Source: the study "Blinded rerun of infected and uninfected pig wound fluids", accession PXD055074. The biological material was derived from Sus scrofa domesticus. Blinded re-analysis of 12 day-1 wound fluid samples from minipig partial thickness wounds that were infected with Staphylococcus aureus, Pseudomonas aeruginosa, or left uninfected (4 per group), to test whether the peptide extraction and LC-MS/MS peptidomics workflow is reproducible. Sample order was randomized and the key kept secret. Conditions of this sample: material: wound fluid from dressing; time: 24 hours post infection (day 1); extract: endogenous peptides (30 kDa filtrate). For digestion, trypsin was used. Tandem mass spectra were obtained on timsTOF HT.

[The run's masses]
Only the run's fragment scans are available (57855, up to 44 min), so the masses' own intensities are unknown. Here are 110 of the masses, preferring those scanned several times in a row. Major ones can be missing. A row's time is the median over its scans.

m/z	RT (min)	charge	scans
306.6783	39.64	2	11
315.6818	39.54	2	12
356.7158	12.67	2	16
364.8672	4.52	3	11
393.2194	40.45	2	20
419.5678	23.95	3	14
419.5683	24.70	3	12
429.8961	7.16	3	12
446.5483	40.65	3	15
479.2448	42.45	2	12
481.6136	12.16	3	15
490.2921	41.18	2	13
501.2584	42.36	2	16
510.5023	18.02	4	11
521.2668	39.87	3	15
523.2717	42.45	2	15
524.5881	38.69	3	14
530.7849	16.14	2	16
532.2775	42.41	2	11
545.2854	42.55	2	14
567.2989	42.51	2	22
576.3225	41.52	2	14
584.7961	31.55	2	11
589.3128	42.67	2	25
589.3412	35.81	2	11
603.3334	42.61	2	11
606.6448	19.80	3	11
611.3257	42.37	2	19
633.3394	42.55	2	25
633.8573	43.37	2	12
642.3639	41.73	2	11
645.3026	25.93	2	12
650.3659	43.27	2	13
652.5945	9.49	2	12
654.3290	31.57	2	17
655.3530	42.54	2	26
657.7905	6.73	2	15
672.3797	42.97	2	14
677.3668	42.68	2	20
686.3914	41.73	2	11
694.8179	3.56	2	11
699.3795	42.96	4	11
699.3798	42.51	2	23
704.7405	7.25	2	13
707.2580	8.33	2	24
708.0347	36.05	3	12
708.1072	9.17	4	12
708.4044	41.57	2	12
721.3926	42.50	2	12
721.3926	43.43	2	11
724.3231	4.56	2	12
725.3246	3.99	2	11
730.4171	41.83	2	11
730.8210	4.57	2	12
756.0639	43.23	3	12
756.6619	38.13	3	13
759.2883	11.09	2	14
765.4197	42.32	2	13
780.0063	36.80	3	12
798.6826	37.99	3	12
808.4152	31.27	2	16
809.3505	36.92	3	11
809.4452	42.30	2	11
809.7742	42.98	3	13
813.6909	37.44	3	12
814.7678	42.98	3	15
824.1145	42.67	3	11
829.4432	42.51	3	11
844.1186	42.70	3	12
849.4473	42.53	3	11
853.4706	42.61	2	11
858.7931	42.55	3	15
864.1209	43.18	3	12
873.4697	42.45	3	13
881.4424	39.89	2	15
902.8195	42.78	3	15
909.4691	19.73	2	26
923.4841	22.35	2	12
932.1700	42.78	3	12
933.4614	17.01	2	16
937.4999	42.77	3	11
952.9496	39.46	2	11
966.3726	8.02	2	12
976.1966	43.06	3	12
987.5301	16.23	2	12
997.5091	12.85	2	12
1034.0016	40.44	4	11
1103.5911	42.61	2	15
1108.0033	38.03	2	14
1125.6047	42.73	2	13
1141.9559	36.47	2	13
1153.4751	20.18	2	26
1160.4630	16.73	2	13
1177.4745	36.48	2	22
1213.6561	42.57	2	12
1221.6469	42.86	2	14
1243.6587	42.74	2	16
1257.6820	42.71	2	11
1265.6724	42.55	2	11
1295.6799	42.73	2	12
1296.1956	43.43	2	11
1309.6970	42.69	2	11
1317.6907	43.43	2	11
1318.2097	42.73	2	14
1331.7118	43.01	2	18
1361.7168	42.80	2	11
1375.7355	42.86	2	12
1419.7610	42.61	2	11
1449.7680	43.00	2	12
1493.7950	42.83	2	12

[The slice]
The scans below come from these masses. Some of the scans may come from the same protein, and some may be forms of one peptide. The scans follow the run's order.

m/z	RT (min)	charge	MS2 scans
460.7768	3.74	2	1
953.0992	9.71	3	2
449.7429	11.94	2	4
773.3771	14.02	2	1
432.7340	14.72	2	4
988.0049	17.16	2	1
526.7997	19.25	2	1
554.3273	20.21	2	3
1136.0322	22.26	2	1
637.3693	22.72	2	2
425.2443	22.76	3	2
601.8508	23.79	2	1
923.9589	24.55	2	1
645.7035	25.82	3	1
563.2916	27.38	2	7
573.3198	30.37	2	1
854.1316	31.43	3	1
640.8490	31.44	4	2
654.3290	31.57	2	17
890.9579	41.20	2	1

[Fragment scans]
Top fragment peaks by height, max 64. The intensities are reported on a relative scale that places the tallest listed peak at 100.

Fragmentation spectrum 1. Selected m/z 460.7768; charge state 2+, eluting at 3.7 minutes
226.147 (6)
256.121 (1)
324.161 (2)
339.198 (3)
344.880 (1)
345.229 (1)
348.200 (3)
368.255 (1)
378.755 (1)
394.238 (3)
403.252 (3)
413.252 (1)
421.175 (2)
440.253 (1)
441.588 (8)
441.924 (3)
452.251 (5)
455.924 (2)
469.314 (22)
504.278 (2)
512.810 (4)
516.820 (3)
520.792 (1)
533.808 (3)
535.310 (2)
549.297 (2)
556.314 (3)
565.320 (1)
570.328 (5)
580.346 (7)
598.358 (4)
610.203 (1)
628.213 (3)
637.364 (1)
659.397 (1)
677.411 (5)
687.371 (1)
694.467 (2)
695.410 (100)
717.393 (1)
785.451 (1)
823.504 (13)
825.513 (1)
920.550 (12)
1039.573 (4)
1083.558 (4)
Sequences that fit:
* PKPEPKPK 99%
From: Non-histone chromosomal protein HMG-17 (HMGN2, P80272)
What each peak is: 403.25 (y7-H2O++); 452.25 (b4); 469.31 (y4); 580.35 (y5-H2O); 598.36 (y5); 695.41 (y6); 823.50 (y7)

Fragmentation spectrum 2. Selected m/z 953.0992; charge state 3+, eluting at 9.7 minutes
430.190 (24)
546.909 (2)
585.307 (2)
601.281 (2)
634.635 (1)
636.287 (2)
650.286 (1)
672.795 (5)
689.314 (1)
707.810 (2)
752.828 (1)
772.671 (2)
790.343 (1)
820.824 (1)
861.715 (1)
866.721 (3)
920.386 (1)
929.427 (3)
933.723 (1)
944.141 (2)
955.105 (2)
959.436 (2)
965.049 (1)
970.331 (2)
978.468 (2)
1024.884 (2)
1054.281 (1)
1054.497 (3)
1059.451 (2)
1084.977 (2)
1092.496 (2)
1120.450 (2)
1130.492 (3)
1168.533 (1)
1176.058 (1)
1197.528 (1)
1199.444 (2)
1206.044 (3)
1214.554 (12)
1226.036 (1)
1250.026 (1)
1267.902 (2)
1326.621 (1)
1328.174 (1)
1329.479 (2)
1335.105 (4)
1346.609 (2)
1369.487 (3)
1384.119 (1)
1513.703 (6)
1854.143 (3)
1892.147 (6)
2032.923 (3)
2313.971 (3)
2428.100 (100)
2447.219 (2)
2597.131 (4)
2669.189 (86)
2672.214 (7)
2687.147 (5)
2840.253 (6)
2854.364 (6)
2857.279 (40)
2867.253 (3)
Sequences that fit: unidentified

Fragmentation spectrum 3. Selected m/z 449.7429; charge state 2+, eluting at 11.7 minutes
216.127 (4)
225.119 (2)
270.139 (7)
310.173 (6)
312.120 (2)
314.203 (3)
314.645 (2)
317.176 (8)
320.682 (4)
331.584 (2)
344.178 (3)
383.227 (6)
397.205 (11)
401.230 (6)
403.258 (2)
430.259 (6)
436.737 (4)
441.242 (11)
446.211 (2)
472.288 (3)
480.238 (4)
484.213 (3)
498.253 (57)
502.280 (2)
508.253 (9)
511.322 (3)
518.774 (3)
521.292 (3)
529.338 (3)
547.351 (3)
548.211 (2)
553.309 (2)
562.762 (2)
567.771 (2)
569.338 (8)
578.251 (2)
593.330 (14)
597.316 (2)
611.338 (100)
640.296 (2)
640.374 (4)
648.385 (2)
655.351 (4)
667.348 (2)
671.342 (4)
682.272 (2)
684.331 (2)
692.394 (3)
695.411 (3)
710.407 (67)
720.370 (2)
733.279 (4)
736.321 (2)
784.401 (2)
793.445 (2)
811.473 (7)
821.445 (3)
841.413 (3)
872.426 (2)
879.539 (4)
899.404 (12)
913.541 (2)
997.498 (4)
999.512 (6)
Sequences that fit:
* TSKLYSIS 95%
From: Pro-interleukin-16 (IL16, A0A288CFU1)
What each peak is: 317.18 (b3); 430.26 (b4); 441.24 (prec-NH3++); 593.33 (b5); 692.39 (y6-H2O); 710.41 (y6); 793.45 (b7)

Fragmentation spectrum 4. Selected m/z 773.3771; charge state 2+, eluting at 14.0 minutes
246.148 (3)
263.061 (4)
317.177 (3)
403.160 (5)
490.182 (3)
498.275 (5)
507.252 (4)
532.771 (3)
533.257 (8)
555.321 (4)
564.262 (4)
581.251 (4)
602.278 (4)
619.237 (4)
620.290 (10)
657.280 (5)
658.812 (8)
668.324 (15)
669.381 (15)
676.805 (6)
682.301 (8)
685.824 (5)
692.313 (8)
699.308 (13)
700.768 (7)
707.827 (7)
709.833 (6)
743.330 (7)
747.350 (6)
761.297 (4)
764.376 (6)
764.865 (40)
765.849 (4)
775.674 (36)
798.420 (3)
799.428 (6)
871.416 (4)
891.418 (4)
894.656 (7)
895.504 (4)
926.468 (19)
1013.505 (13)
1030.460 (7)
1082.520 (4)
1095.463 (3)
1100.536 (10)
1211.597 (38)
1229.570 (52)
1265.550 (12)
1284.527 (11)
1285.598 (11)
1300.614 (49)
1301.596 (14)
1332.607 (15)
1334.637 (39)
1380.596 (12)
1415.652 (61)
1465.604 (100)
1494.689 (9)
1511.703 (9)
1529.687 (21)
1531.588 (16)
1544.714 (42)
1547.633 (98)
Sequences that fit:
* AVDRLNEQSSEANL 99%
From: Prophenin and tritrpticin precursor (P51524) (or a close relative)
What each peak is: 246.15 (y2); 317.18 (y3); 507.25 (b9++); 533.26 (y5); 555.32 (b5); 602.28 (y6-H2O); 620.29 (y6); 669.38 (b6); 699.31 (b13-NH3++); 707.83 (b13++); 764.38 (prec-H2O++); 764.87 (prec-NH3++); 798.42 (b7); 926.47 (b8); 1013.51 (b9); 1082.52 (b10-H2O); 1100.54 (b10); 1229.57 (b11); 1300.61 (b12)

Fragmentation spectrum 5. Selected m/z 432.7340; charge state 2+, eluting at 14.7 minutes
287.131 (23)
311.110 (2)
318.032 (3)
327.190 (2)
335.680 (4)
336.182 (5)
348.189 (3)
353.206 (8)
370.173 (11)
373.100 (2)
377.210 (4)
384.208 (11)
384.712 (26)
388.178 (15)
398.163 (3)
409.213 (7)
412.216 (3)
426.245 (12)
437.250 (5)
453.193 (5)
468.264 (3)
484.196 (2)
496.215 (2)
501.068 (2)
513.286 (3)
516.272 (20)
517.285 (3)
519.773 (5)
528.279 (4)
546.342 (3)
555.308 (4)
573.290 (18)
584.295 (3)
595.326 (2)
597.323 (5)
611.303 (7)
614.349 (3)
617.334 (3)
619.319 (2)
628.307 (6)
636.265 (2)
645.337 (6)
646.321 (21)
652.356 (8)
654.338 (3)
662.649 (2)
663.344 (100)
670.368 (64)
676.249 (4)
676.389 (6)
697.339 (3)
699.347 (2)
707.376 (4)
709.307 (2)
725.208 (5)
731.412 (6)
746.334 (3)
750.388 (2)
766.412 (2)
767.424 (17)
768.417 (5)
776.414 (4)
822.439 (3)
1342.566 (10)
Sequences that fit:
* SIFKTPGN with an M+1 precursor 98%
From: IgG heavy chain (IGHG, L8B0W9)
What each peak is: 287.13 (y3); 348.19 (b3); 370.17 (y4-H2O); 388.18 (y4); 516.27 (y5); 645.34 (y6-H2O); 646.32 (y6-NH3); 663.34 (y6); 731.41 (b7); 776.41 (y7)

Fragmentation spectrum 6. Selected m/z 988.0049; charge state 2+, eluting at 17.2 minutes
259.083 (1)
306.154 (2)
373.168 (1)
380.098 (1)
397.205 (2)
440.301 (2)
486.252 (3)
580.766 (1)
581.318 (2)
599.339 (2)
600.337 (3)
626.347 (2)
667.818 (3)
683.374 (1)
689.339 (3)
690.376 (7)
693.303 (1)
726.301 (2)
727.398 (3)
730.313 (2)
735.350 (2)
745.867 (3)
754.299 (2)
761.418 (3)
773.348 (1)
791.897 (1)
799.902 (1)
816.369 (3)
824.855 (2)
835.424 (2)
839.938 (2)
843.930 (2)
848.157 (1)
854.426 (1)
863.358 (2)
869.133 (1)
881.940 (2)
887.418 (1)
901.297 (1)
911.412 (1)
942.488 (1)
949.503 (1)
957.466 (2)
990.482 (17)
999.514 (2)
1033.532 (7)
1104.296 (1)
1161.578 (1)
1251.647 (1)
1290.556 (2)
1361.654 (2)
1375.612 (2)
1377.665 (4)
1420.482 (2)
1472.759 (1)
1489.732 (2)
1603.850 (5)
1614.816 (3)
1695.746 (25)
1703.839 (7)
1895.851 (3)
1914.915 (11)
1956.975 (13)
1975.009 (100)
Sequences that fit:
* TAAELLQSQGSQAGGSQTLK 90%
From: Septin 6 (SEPTIN6, A0A8D1ETA9)
What each peak is: 373.17 (b4); 486.25 (b5); 581.32 (b6-H2O); 599.34 (b6); 690.38 (y7); 727.40 (b7); 761.42 (y8); 942.49 (b9); 999.51 (b10); 1033.53 (y11); 1161.58 (y12); 1472.76 (y15-NH3); 1489.73 (y15); 1975.01 (prec)

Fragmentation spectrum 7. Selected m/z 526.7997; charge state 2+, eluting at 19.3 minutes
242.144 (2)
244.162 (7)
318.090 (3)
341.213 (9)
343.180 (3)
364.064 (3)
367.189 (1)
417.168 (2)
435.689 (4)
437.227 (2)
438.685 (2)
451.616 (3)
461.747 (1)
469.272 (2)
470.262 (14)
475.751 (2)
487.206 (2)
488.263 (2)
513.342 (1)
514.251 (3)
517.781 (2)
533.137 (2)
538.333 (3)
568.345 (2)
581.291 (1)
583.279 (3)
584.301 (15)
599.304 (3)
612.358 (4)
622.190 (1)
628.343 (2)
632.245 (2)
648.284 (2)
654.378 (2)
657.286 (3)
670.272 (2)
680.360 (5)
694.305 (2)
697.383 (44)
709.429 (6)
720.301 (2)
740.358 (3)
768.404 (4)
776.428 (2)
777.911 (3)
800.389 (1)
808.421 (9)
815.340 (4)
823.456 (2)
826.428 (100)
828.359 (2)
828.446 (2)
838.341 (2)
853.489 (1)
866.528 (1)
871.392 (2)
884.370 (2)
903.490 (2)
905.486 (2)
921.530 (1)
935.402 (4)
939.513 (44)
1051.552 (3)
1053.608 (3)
Sequences that fit:
* LLELDQPPK 99%
From: Prophenin and tritrpticin precursor (P51524) (or a close relative)
What each peak is: 244.16 (y2); 341.21 (y3); 461.75 (y8-NH3++); 469.27 (y4); 470.26 (y8++); 584.30 (y5); 680.36 (y6-NH3); 697.38 (y6); 808.42 (y7-H2O); 826.43 (y7); 939.51 (y8)

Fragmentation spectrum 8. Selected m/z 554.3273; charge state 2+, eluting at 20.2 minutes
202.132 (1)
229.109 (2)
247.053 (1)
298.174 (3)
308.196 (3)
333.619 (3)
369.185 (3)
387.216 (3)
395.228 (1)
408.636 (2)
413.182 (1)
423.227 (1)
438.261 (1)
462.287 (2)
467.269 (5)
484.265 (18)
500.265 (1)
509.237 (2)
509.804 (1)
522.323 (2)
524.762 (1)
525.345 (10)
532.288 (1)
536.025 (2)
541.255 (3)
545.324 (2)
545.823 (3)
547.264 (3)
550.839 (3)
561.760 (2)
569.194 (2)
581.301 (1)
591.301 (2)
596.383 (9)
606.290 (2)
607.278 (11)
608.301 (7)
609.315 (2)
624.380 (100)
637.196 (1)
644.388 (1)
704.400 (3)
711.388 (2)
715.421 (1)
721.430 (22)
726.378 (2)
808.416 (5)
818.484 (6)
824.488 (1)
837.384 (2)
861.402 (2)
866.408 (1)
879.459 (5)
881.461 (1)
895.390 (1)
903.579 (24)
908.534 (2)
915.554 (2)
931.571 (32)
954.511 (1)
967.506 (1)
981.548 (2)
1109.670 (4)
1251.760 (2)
Sequences that fit:
* RTVPPAVPGIT 35%
From: Fructose-bisphosphate aldolase (ALDOA, A0A8D1HN75), if the peptide is right
What each peak is: 438.26 (b9++); 545.32 (prec-H2O++); 545.82 (prec-NH3++); 704.40 (b7-NH3); 721.43 (b7); 818.48 (b8)

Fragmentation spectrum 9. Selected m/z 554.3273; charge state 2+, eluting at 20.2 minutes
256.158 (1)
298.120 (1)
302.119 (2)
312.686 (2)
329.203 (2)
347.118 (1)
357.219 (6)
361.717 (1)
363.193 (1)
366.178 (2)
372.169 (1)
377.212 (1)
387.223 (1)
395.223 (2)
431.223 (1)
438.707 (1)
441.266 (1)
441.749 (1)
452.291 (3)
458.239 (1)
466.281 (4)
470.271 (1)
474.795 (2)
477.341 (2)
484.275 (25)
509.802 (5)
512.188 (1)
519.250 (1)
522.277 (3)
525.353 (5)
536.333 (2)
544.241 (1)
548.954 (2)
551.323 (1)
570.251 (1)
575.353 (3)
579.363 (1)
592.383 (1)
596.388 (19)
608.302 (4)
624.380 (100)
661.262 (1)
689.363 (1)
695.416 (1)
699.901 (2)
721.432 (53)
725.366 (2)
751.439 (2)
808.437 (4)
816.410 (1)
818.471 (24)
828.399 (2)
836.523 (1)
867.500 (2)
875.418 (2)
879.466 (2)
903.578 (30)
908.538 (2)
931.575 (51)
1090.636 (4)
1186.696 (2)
Sequences that fit: unknown

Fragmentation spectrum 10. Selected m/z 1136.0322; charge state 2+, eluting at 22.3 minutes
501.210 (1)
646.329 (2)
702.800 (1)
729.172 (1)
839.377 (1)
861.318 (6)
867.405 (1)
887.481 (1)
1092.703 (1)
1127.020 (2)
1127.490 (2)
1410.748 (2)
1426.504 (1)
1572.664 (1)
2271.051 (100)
Sequences that fit:
* TSNAEENDPPTVELQGGLM(ox)PR 55%
From: Coagulation factor XIII A chain (F13A1, A0A8D0SF31), if the peptide is right
What each peak is: 646.33 (y6); 861.32 (b8); 887.48 (y8); 1127.02 (prec-H2O++); 1410.75 (y13); 2271.05 (prec)

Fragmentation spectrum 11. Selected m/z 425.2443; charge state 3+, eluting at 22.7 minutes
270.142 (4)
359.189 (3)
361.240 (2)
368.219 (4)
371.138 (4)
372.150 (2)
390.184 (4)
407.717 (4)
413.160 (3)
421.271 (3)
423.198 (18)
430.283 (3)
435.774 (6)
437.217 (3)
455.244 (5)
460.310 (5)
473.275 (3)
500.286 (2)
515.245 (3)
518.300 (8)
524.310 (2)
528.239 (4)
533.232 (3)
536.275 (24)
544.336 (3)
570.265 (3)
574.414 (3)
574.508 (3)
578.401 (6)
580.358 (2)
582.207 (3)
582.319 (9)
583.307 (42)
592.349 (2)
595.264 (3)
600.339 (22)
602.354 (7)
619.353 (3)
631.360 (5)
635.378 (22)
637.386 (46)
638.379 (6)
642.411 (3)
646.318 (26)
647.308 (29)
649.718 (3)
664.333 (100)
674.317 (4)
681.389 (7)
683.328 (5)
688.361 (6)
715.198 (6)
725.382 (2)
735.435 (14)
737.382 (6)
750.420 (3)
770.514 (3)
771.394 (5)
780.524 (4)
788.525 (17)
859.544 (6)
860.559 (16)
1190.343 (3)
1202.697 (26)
Sequences that fit:
* ADDLASKIVTLK 90%
From: Serpin domain-containing protein (LOC100156325, A0A287BH21)
What each peak is: 361.24 (y3); 407.72 (b8++); 421.27 (y8-H2O++); 430.28 (y8++); 460.31 (y4); 544.34 (y10++); 683.33 (b7-H2O); 770.51 (y7-H2O); 788.53 (y7); 859.54 (y8); 1202.70 (y11)

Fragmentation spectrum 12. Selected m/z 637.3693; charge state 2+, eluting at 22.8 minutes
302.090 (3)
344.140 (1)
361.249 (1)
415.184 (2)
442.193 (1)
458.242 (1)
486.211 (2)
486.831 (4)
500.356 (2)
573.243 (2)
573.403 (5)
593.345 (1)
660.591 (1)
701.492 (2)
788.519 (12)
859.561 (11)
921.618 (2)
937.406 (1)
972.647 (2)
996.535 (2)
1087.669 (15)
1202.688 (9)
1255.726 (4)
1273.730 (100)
The same neutral mass as scan 11, in a different charge state and at about the same time. Shared peaks include that scan's y3, y7, y8 and y11.
Sequences that fit:
* ADDLASKIVTLK 99%
From: Serpin domain-containing protein (LOC100156325, A0A287BH21)
What each peak is: 361.25 (y3); 415.18 (b4); 486.21 (b5); 486.83 (y9++); 573.24 (b6); 573.40 (y5); 593.35 (y11-NH3++); 701.49 (y6); 788.52 (y7); 859.56 (y8); 972.65 (y9); 996.54 (b10-H2O); 1087.67 (y10); 1202.69 (y11); 1273.73 (prec)

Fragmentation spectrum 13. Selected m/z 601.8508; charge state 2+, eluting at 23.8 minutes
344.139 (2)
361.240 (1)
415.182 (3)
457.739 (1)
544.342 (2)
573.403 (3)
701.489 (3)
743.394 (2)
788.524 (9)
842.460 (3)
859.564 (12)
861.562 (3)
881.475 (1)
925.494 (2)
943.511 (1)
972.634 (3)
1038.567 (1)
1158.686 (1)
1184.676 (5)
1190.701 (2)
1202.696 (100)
Against scan 11, the neutral mass is about 71.02 Da lighter. Recurring here: scan 11's y3, y7, y8 and y10++.
Sequences that fit:
* DDLASKIVTLK 99%
From: Serpin domain-containing protein (LOC100156325, A0A287BH21)
What each peak is: 344.14 (b3); 361.24 (y3); 415.18 (b4); 544.34 (y10++); 573.40 (y5); 701.49 (y6); 743.39 (b7); 788.52 (y7); 842.46 (b8); 859.56 (y8); 925.49 (b9-H2O); 943.51 (b9); 972.63 (y9); 1038.57 (b10-H2O); 1202.70 (prec)

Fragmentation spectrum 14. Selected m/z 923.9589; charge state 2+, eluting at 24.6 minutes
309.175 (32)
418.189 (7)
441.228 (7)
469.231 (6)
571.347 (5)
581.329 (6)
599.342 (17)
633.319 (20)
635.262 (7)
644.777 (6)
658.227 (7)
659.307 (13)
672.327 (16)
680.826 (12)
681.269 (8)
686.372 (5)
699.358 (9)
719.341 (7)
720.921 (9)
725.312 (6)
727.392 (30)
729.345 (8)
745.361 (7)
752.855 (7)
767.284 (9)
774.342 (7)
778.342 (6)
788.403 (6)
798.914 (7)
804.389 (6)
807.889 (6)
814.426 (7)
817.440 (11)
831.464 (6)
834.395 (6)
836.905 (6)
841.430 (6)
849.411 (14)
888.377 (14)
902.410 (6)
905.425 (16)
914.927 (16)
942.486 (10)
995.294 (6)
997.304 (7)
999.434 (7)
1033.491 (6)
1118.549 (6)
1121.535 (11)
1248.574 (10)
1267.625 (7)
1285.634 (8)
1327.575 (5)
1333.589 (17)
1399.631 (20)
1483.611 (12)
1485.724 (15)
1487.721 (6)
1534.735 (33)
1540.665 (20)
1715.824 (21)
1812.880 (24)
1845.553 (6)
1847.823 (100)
Relative to scan 6, this peptide measures about 128.09 Da lighter. Recurring here: scan 6's b6, b7 and b9. Shifted by that mass: that scan's y8 to 633.32 (y7 here), y11 to 905.43 (y10 here), y12 to 1033.49 (y11 here).
Sequences that fit:
* TAAELLQSQGSQAGGSQTL 90%
From: Septin 6 (SEPTIN6, A0A8D1ETA9)
What each peak is: 571.35 (a6); 581.33 (b6-H2O); 599.34 (b6); 633.32 (y7); 727.39 (b7); 814.43 (b8); 905.43 (y10); 942.49 (b9); 1033.49 (y11); 1248.57 (y13); 1267.63 (b13-H2O); 1285.63 (b13); 1715.82 (b18)

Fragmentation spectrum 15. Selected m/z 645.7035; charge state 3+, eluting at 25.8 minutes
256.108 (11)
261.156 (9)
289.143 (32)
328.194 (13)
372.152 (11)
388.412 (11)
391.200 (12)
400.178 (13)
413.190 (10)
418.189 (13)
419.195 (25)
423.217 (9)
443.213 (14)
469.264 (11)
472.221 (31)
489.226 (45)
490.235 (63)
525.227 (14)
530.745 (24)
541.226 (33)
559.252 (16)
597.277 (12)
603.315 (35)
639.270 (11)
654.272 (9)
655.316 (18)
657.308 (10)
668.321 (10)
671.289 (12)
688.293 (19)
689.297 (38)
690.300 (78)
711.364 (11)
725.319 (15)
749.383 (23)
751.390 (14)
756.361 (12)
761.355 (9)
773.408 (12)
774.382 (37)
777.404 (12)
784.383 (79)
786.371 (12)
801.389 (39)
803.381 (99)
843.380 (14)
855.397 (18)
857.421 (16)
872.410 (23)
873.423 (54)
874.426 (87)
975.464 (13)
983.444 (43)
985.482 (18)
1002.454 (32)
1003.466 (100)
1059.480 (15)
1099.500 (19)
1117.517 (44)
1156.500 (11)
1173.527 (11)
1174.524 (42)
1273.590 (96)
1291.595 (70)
Sequences that fit: unassigned

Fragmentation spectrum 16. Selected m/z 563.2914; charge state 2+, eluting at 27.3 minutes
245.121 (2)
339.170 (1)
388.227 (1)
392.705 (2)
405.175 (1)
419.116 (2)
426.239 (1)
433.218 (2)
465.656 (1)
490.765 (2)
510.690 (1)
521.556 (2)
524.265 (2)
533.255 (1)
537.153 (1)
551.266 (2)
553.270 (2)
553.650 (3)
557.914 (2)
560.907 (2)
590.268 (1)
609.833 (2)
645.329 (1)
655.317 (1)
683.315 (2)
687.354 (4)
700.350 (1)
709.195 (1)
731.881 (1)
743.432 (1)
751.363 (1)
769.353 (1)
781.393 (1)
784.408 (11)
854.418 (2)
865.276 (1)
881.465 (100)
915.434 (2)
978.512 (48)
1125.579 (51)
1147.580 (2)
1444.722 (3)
Sequences that fit:
* FPPPNFPGPR 99%
From: Prophenin and tritrpticin precursor (P51524)
What each peak is: 392.71 (y7++); 426.24 (y4); 553.27 (b5); 683.32 (b6-NH3); 687.35 (y6); 700.35 (b6); 784.41 (y7); 854.42 (b8); 881.47 (y8); 978.51 (y9); 1125.58 (prec)

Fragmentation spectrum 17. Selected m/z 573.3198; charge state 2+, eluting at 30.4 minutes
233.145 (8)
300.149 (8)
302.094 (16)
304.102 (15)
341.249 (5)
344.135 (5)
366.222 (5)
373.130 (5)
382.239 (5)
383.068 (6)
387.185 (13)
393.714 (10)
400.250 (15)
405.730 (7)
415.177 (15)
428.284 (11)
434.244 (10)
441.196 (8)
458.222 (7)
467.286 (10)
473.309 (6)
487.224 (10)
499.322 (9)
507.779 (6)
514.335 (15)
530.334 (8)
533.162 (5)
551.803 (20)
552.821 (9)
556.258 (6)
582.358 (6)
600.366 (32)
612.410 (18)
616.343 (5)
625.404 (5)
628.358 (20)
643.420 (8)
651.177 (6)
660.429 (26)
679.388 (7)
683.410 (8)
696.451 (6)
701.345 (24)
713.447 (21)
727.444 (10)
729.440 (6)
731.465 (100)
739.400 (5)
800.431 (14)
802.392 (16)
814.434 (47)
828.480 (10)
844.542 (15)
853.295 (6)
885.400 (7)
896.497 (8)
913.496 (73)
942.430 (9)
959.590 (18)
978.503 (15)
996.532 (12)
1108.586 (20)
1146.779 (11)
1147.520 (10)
Against scan 12, the neutral mass is about 128.10 Da lighter. The peaks in common include that scan's b4. Shifted by that mass: scan 12's y3 to 233.15 (y2 here), y7 to 660.43 (y6 here), y8 to 731.47 (y7 here), y9 to 844.54 (y8 here), y10 to 959.59 (y9 here).
Sequences that fit:
* ADDLASKIVTL 99%
From: Serpin domain-containing protein (LOC100156325, A0A287BH21)
What each peak is: 233.15 (y2); 302.09 (b3); 387.19 (a4); 415.18 (b4); 428.28 (int. SKIV); 507.78 (b10++); 660.43 (y6); 701.35 (b7); 713.45 (y7-H2O); 731.47 (y7); 814.43 (b8); 844.54 (y8); 913.50 (b9); 959.59 (y9); 996.53 (b10-H2O)

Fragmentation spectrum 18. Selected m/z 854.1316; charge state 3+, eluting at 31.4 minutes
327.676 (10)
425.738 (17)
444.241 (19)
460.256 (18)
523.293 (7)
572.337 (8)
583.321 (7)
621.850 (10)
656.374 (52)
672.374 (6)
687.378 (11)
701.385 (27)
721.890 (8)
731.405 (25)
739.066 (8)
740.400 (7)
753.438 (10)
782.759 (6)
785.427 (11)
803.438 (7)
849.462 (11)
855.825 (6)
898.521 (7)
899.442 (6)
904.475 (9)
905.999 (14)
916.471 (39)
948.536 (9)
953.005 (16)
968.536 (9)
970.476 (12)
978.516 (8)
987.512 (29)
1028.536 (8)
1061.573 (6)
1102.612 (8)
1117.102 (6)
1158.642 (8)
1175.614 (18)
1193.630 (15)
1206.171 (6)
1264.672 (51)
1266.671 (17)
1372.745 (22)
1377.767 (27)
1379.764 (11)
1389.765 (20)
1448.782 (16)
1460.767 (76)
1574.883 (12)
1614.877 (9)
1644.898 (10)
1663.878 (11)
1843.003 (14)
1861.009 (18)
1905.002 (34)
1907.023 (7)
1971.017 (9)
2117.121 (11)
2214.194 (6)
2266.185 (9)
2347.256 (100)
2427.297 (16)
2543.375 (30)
Sequences that fit:
* PVPPPPAPPPPPTFALANTEKPTLN 90%
From: WAS/WASL interacting protein family member 1 (WIPF1, A0A8D0MKJ5)
What each peak is: 444.24 (y4); 460.26 (int. PPPPA); 572.34 (y5); 656.37 (b7); 701.39 (y6); 753.44 (b8); 899.44 (y8-NH3); 904.48 (y17++); 916.47 (y8); 953.01 (y18++); 970.48 (y9-NH3); 987.51 (y9); 1028.54 (y20-NH3++); 1206.17 (b24-NH3++); 1389.77 (b14); 1460.77 (b15); 1644.90 (b17); 1843.00 (b19-NH3); 1905.00 (y18); 1971.02 (b20-H2O); 2117.12 (b21); 2214.19 (b22); 2347.26 (y23-NH3)

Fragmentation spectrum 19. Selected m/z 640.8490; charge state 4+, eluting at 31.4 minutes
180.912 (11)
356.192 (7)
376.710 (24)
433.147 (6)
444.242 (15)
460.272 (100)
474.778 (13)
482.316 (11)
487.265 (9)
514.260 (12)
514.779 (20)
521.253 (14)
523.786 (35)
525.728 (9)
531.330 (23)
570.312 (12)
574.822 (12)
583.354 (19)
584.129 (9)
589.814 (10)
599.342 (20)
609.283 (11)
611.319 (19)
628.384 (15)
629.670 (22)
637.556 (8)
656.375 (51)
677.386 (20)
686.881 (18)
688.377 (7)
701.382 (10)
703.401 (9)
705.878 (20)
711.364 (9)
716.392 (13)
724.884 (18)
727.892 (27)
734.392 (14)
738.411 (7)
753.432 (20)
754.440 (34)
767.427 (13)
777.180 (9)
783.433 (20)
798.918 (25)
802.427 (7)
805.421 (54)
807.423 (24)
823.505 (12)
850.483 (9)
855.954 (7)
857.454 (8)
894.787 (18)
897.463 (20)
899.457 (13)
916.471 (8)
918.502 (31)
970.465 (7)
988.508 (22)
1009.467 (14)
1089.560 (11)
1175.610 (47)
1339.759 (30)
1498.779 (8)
The same neutral mass as scan 18, at another charge and at about the same time. Recurring here: scan 18's b7, b8, y4, y6 and y8.
Sequences that fit:
* PVPPPPAPPPPPTFALANTEKPTLN 90%
From: WAS/WASL interacting protein family member 1 (WIPF1, A0A8D0MKJ5)
What each peak is: 444.24 (y4); 628.38 (a7); 656.38 (b7); 701.38 (y6); 753.43 (b8); 798.92 (y15-NH3++); 802.43 (y7); 807.42 (y15++); 850.48 (b9); 855.95 (y16++); 916.47 (y8); 1498.78 (y14-H2O)

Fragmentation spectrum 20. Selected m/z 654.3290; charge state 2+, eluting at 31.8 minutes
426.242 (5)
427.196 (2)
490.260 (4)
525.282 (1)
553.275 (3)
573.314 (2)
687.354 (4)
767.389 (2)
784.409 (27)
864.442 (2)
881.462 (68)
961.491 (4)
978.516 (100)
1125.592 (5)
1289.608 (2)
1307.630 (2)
Relative to scan 16, this peptide measures about 182.08 Da heavier. Recurring here: that scan's y4, y6, y7, y8 and y9.
Sequences that fit:
* (pyro)-QAFPPPNFPGPR 99%
From: a variant or close relative of Prophenin and tritrpticin precursor (P51524)
What each peak is: 426.24 (y4); 427.20 (b4); 553.28 (int. PPPNF); 573.31 (y5); 687.35 (y6); 767.39 (y7-NH3); 784.41 (y7); 864.44 (y8-NH3); 881.46 (y8); 961.49 (y9-NH3); 978.52 (y9); 1125.59 (y10)

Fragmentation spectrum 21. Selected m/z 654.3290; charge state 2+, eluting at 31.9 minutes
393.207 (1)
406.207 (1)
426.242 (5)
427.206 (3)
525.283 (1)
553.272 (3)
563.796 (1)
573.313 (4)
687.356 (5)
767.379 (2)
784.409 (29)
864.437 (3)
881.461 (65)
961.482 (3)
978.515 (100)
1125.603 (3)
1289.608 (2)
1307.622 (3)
The same precursor as scan 20 and at about the same time. Recurring here: that scan's y4, y5, y6, y7, y8 and y9.
Sequences that fit:
* (pyro)-QAFPPPNFPGPR 99%
From: a variant or close relative of Prophenin and tritrpticin precursor (P51524)
What each peak is: 406.21 (int. PPPN); 426.24 (y4); 553.27 (int. PPPNF); 573.31 (y5); 687.36 (y6); 767.38 (y7-NH3); 784.41 (y7); 864.44 (y8-NH3); 881.46 (y8); 961.48 (y9-NH3); 978.52 (y9)

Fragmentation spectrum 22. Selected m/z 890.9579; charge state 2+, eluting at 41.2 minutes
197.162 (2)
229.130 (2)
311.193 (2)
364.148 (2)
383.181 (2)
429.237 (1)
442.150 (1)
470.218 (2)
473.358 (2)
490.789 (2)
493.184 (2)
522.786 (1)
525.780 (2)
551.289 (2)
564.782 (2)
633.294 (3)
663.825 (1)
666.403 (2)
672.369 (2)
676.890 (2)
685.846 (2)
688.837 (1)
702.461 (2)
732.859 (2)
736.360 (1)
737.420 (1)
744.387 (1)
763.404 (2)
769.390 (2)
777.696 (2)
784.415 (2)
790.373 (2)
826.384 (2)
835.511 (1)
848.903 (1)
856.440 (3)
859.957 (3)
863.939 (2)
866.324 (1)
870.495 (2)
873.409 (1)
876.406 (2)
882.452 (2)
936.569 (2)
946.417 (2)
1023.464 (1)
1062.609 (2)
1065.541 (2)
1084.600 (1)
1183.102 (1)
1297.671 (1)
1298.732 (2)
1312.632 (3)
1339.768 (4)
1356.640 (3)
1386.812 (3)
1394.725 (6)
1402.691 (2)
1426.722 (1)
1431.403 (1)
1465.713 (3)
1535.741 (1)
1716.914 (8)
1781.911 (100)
Sequences that fit:
* APSVDVEM(ox)TSYLLLAR 45%
From: PZP alpha-2-macroglobulin like (PZP, A0A8D0PV72), if the peptide is right
What each peak is: 229.13 (y2-NH3); 470.22 (b5); 551.29 (b6-H2O); 763.40 (y13++); 835.51 (y7); 882.45 (prec-NH3++); 936.57 (y8); 946.42 (b9); 1426.72 (y12); 1535.74 (b14)

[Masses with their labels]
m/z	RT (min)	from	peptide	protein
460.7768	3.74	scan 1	PKPEPKPK	HMGN2
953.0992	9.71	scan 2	no label	-
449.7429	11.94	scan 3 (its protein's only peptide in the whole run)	TSKLYSIS	IL16 (rests on one peptide)
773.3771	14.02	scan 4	AVDRLNEQSSEANL	Prophenin and tritrpticin precursor (P51524) (or a close relative)
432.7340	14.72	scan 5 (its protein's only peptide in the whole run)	SIFKTPGN with an M+1 precursor	IGHG (rests on one peptide)
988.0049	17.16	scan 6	TAAELLQSQGSQAGGSQTLK	SEPTIN6
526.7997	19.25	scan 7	LLELDQPPK	Prophenin and tritrpticin precursor (P51524) (or a close relative)
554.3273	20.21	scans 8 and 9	RTVPPAVPGIT (only a guess)	ALDOA, if the peptide is right
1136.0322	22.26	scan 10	TSNAEENDPPTVELQGGLM(ox)PR (uncertain)	F13A1, if the peptide is right
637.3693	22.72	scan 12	ADDLASKIVTLK	Serpin domain-containing protein (A0A287BH21)
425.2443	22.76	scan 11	ADDLASKIVTLK	Serpin domain-containing protein (A0A287BH21)
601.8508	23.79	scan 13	DDLASKIVTLK	Serpin domain-containing protein (A0A287BH21)
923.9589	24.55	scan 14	TAAELLQSQGSQAGGSQTL	SEPTIN6
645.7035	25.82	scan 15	no label	-
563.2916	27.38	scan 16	FPPPNFPGPR	Prophenin and tritrpticin precursor (P51524)
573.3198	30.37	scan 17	ADDLASKIVTL	Serpin domain-containing protein (A0A287BH21)
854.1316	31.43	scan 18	PVPPPPAPPPPPTFALANTEKPTLN	WIPF1
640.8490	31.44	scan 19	PVPPPPAPPPPPTFALANTEKPTLN	WIPF1
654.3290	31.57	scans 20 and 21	(pyro)-QAFPPPNFPGPR	a variant or close relative of Prophenin and tritrpticin precursor (P51524)
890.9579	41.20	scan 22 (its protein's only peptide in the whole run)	APSVDVEM(ox)TSYLLLAR (only a guess)	PZP, if the peptide is right (rests on one peptide)

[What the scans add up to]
- Scans 4, 7, 16, 20 and 21: 4 peptides of Prophenin and tritrpticin precursor (P51524) or of its close relatives.
- Scans 6 and 14: 2 peptides of Septin 6 (SEPTIN6, A0A8D1ETA9). These scans cover residues 649-668 of its 682 residues.
- Scans 11, 12, 13 and 17: 3 peptides of Serpin domain-containing protein (LOC100156325, A0A287BH21). These scans cover residues 78-89 of its 473 residues.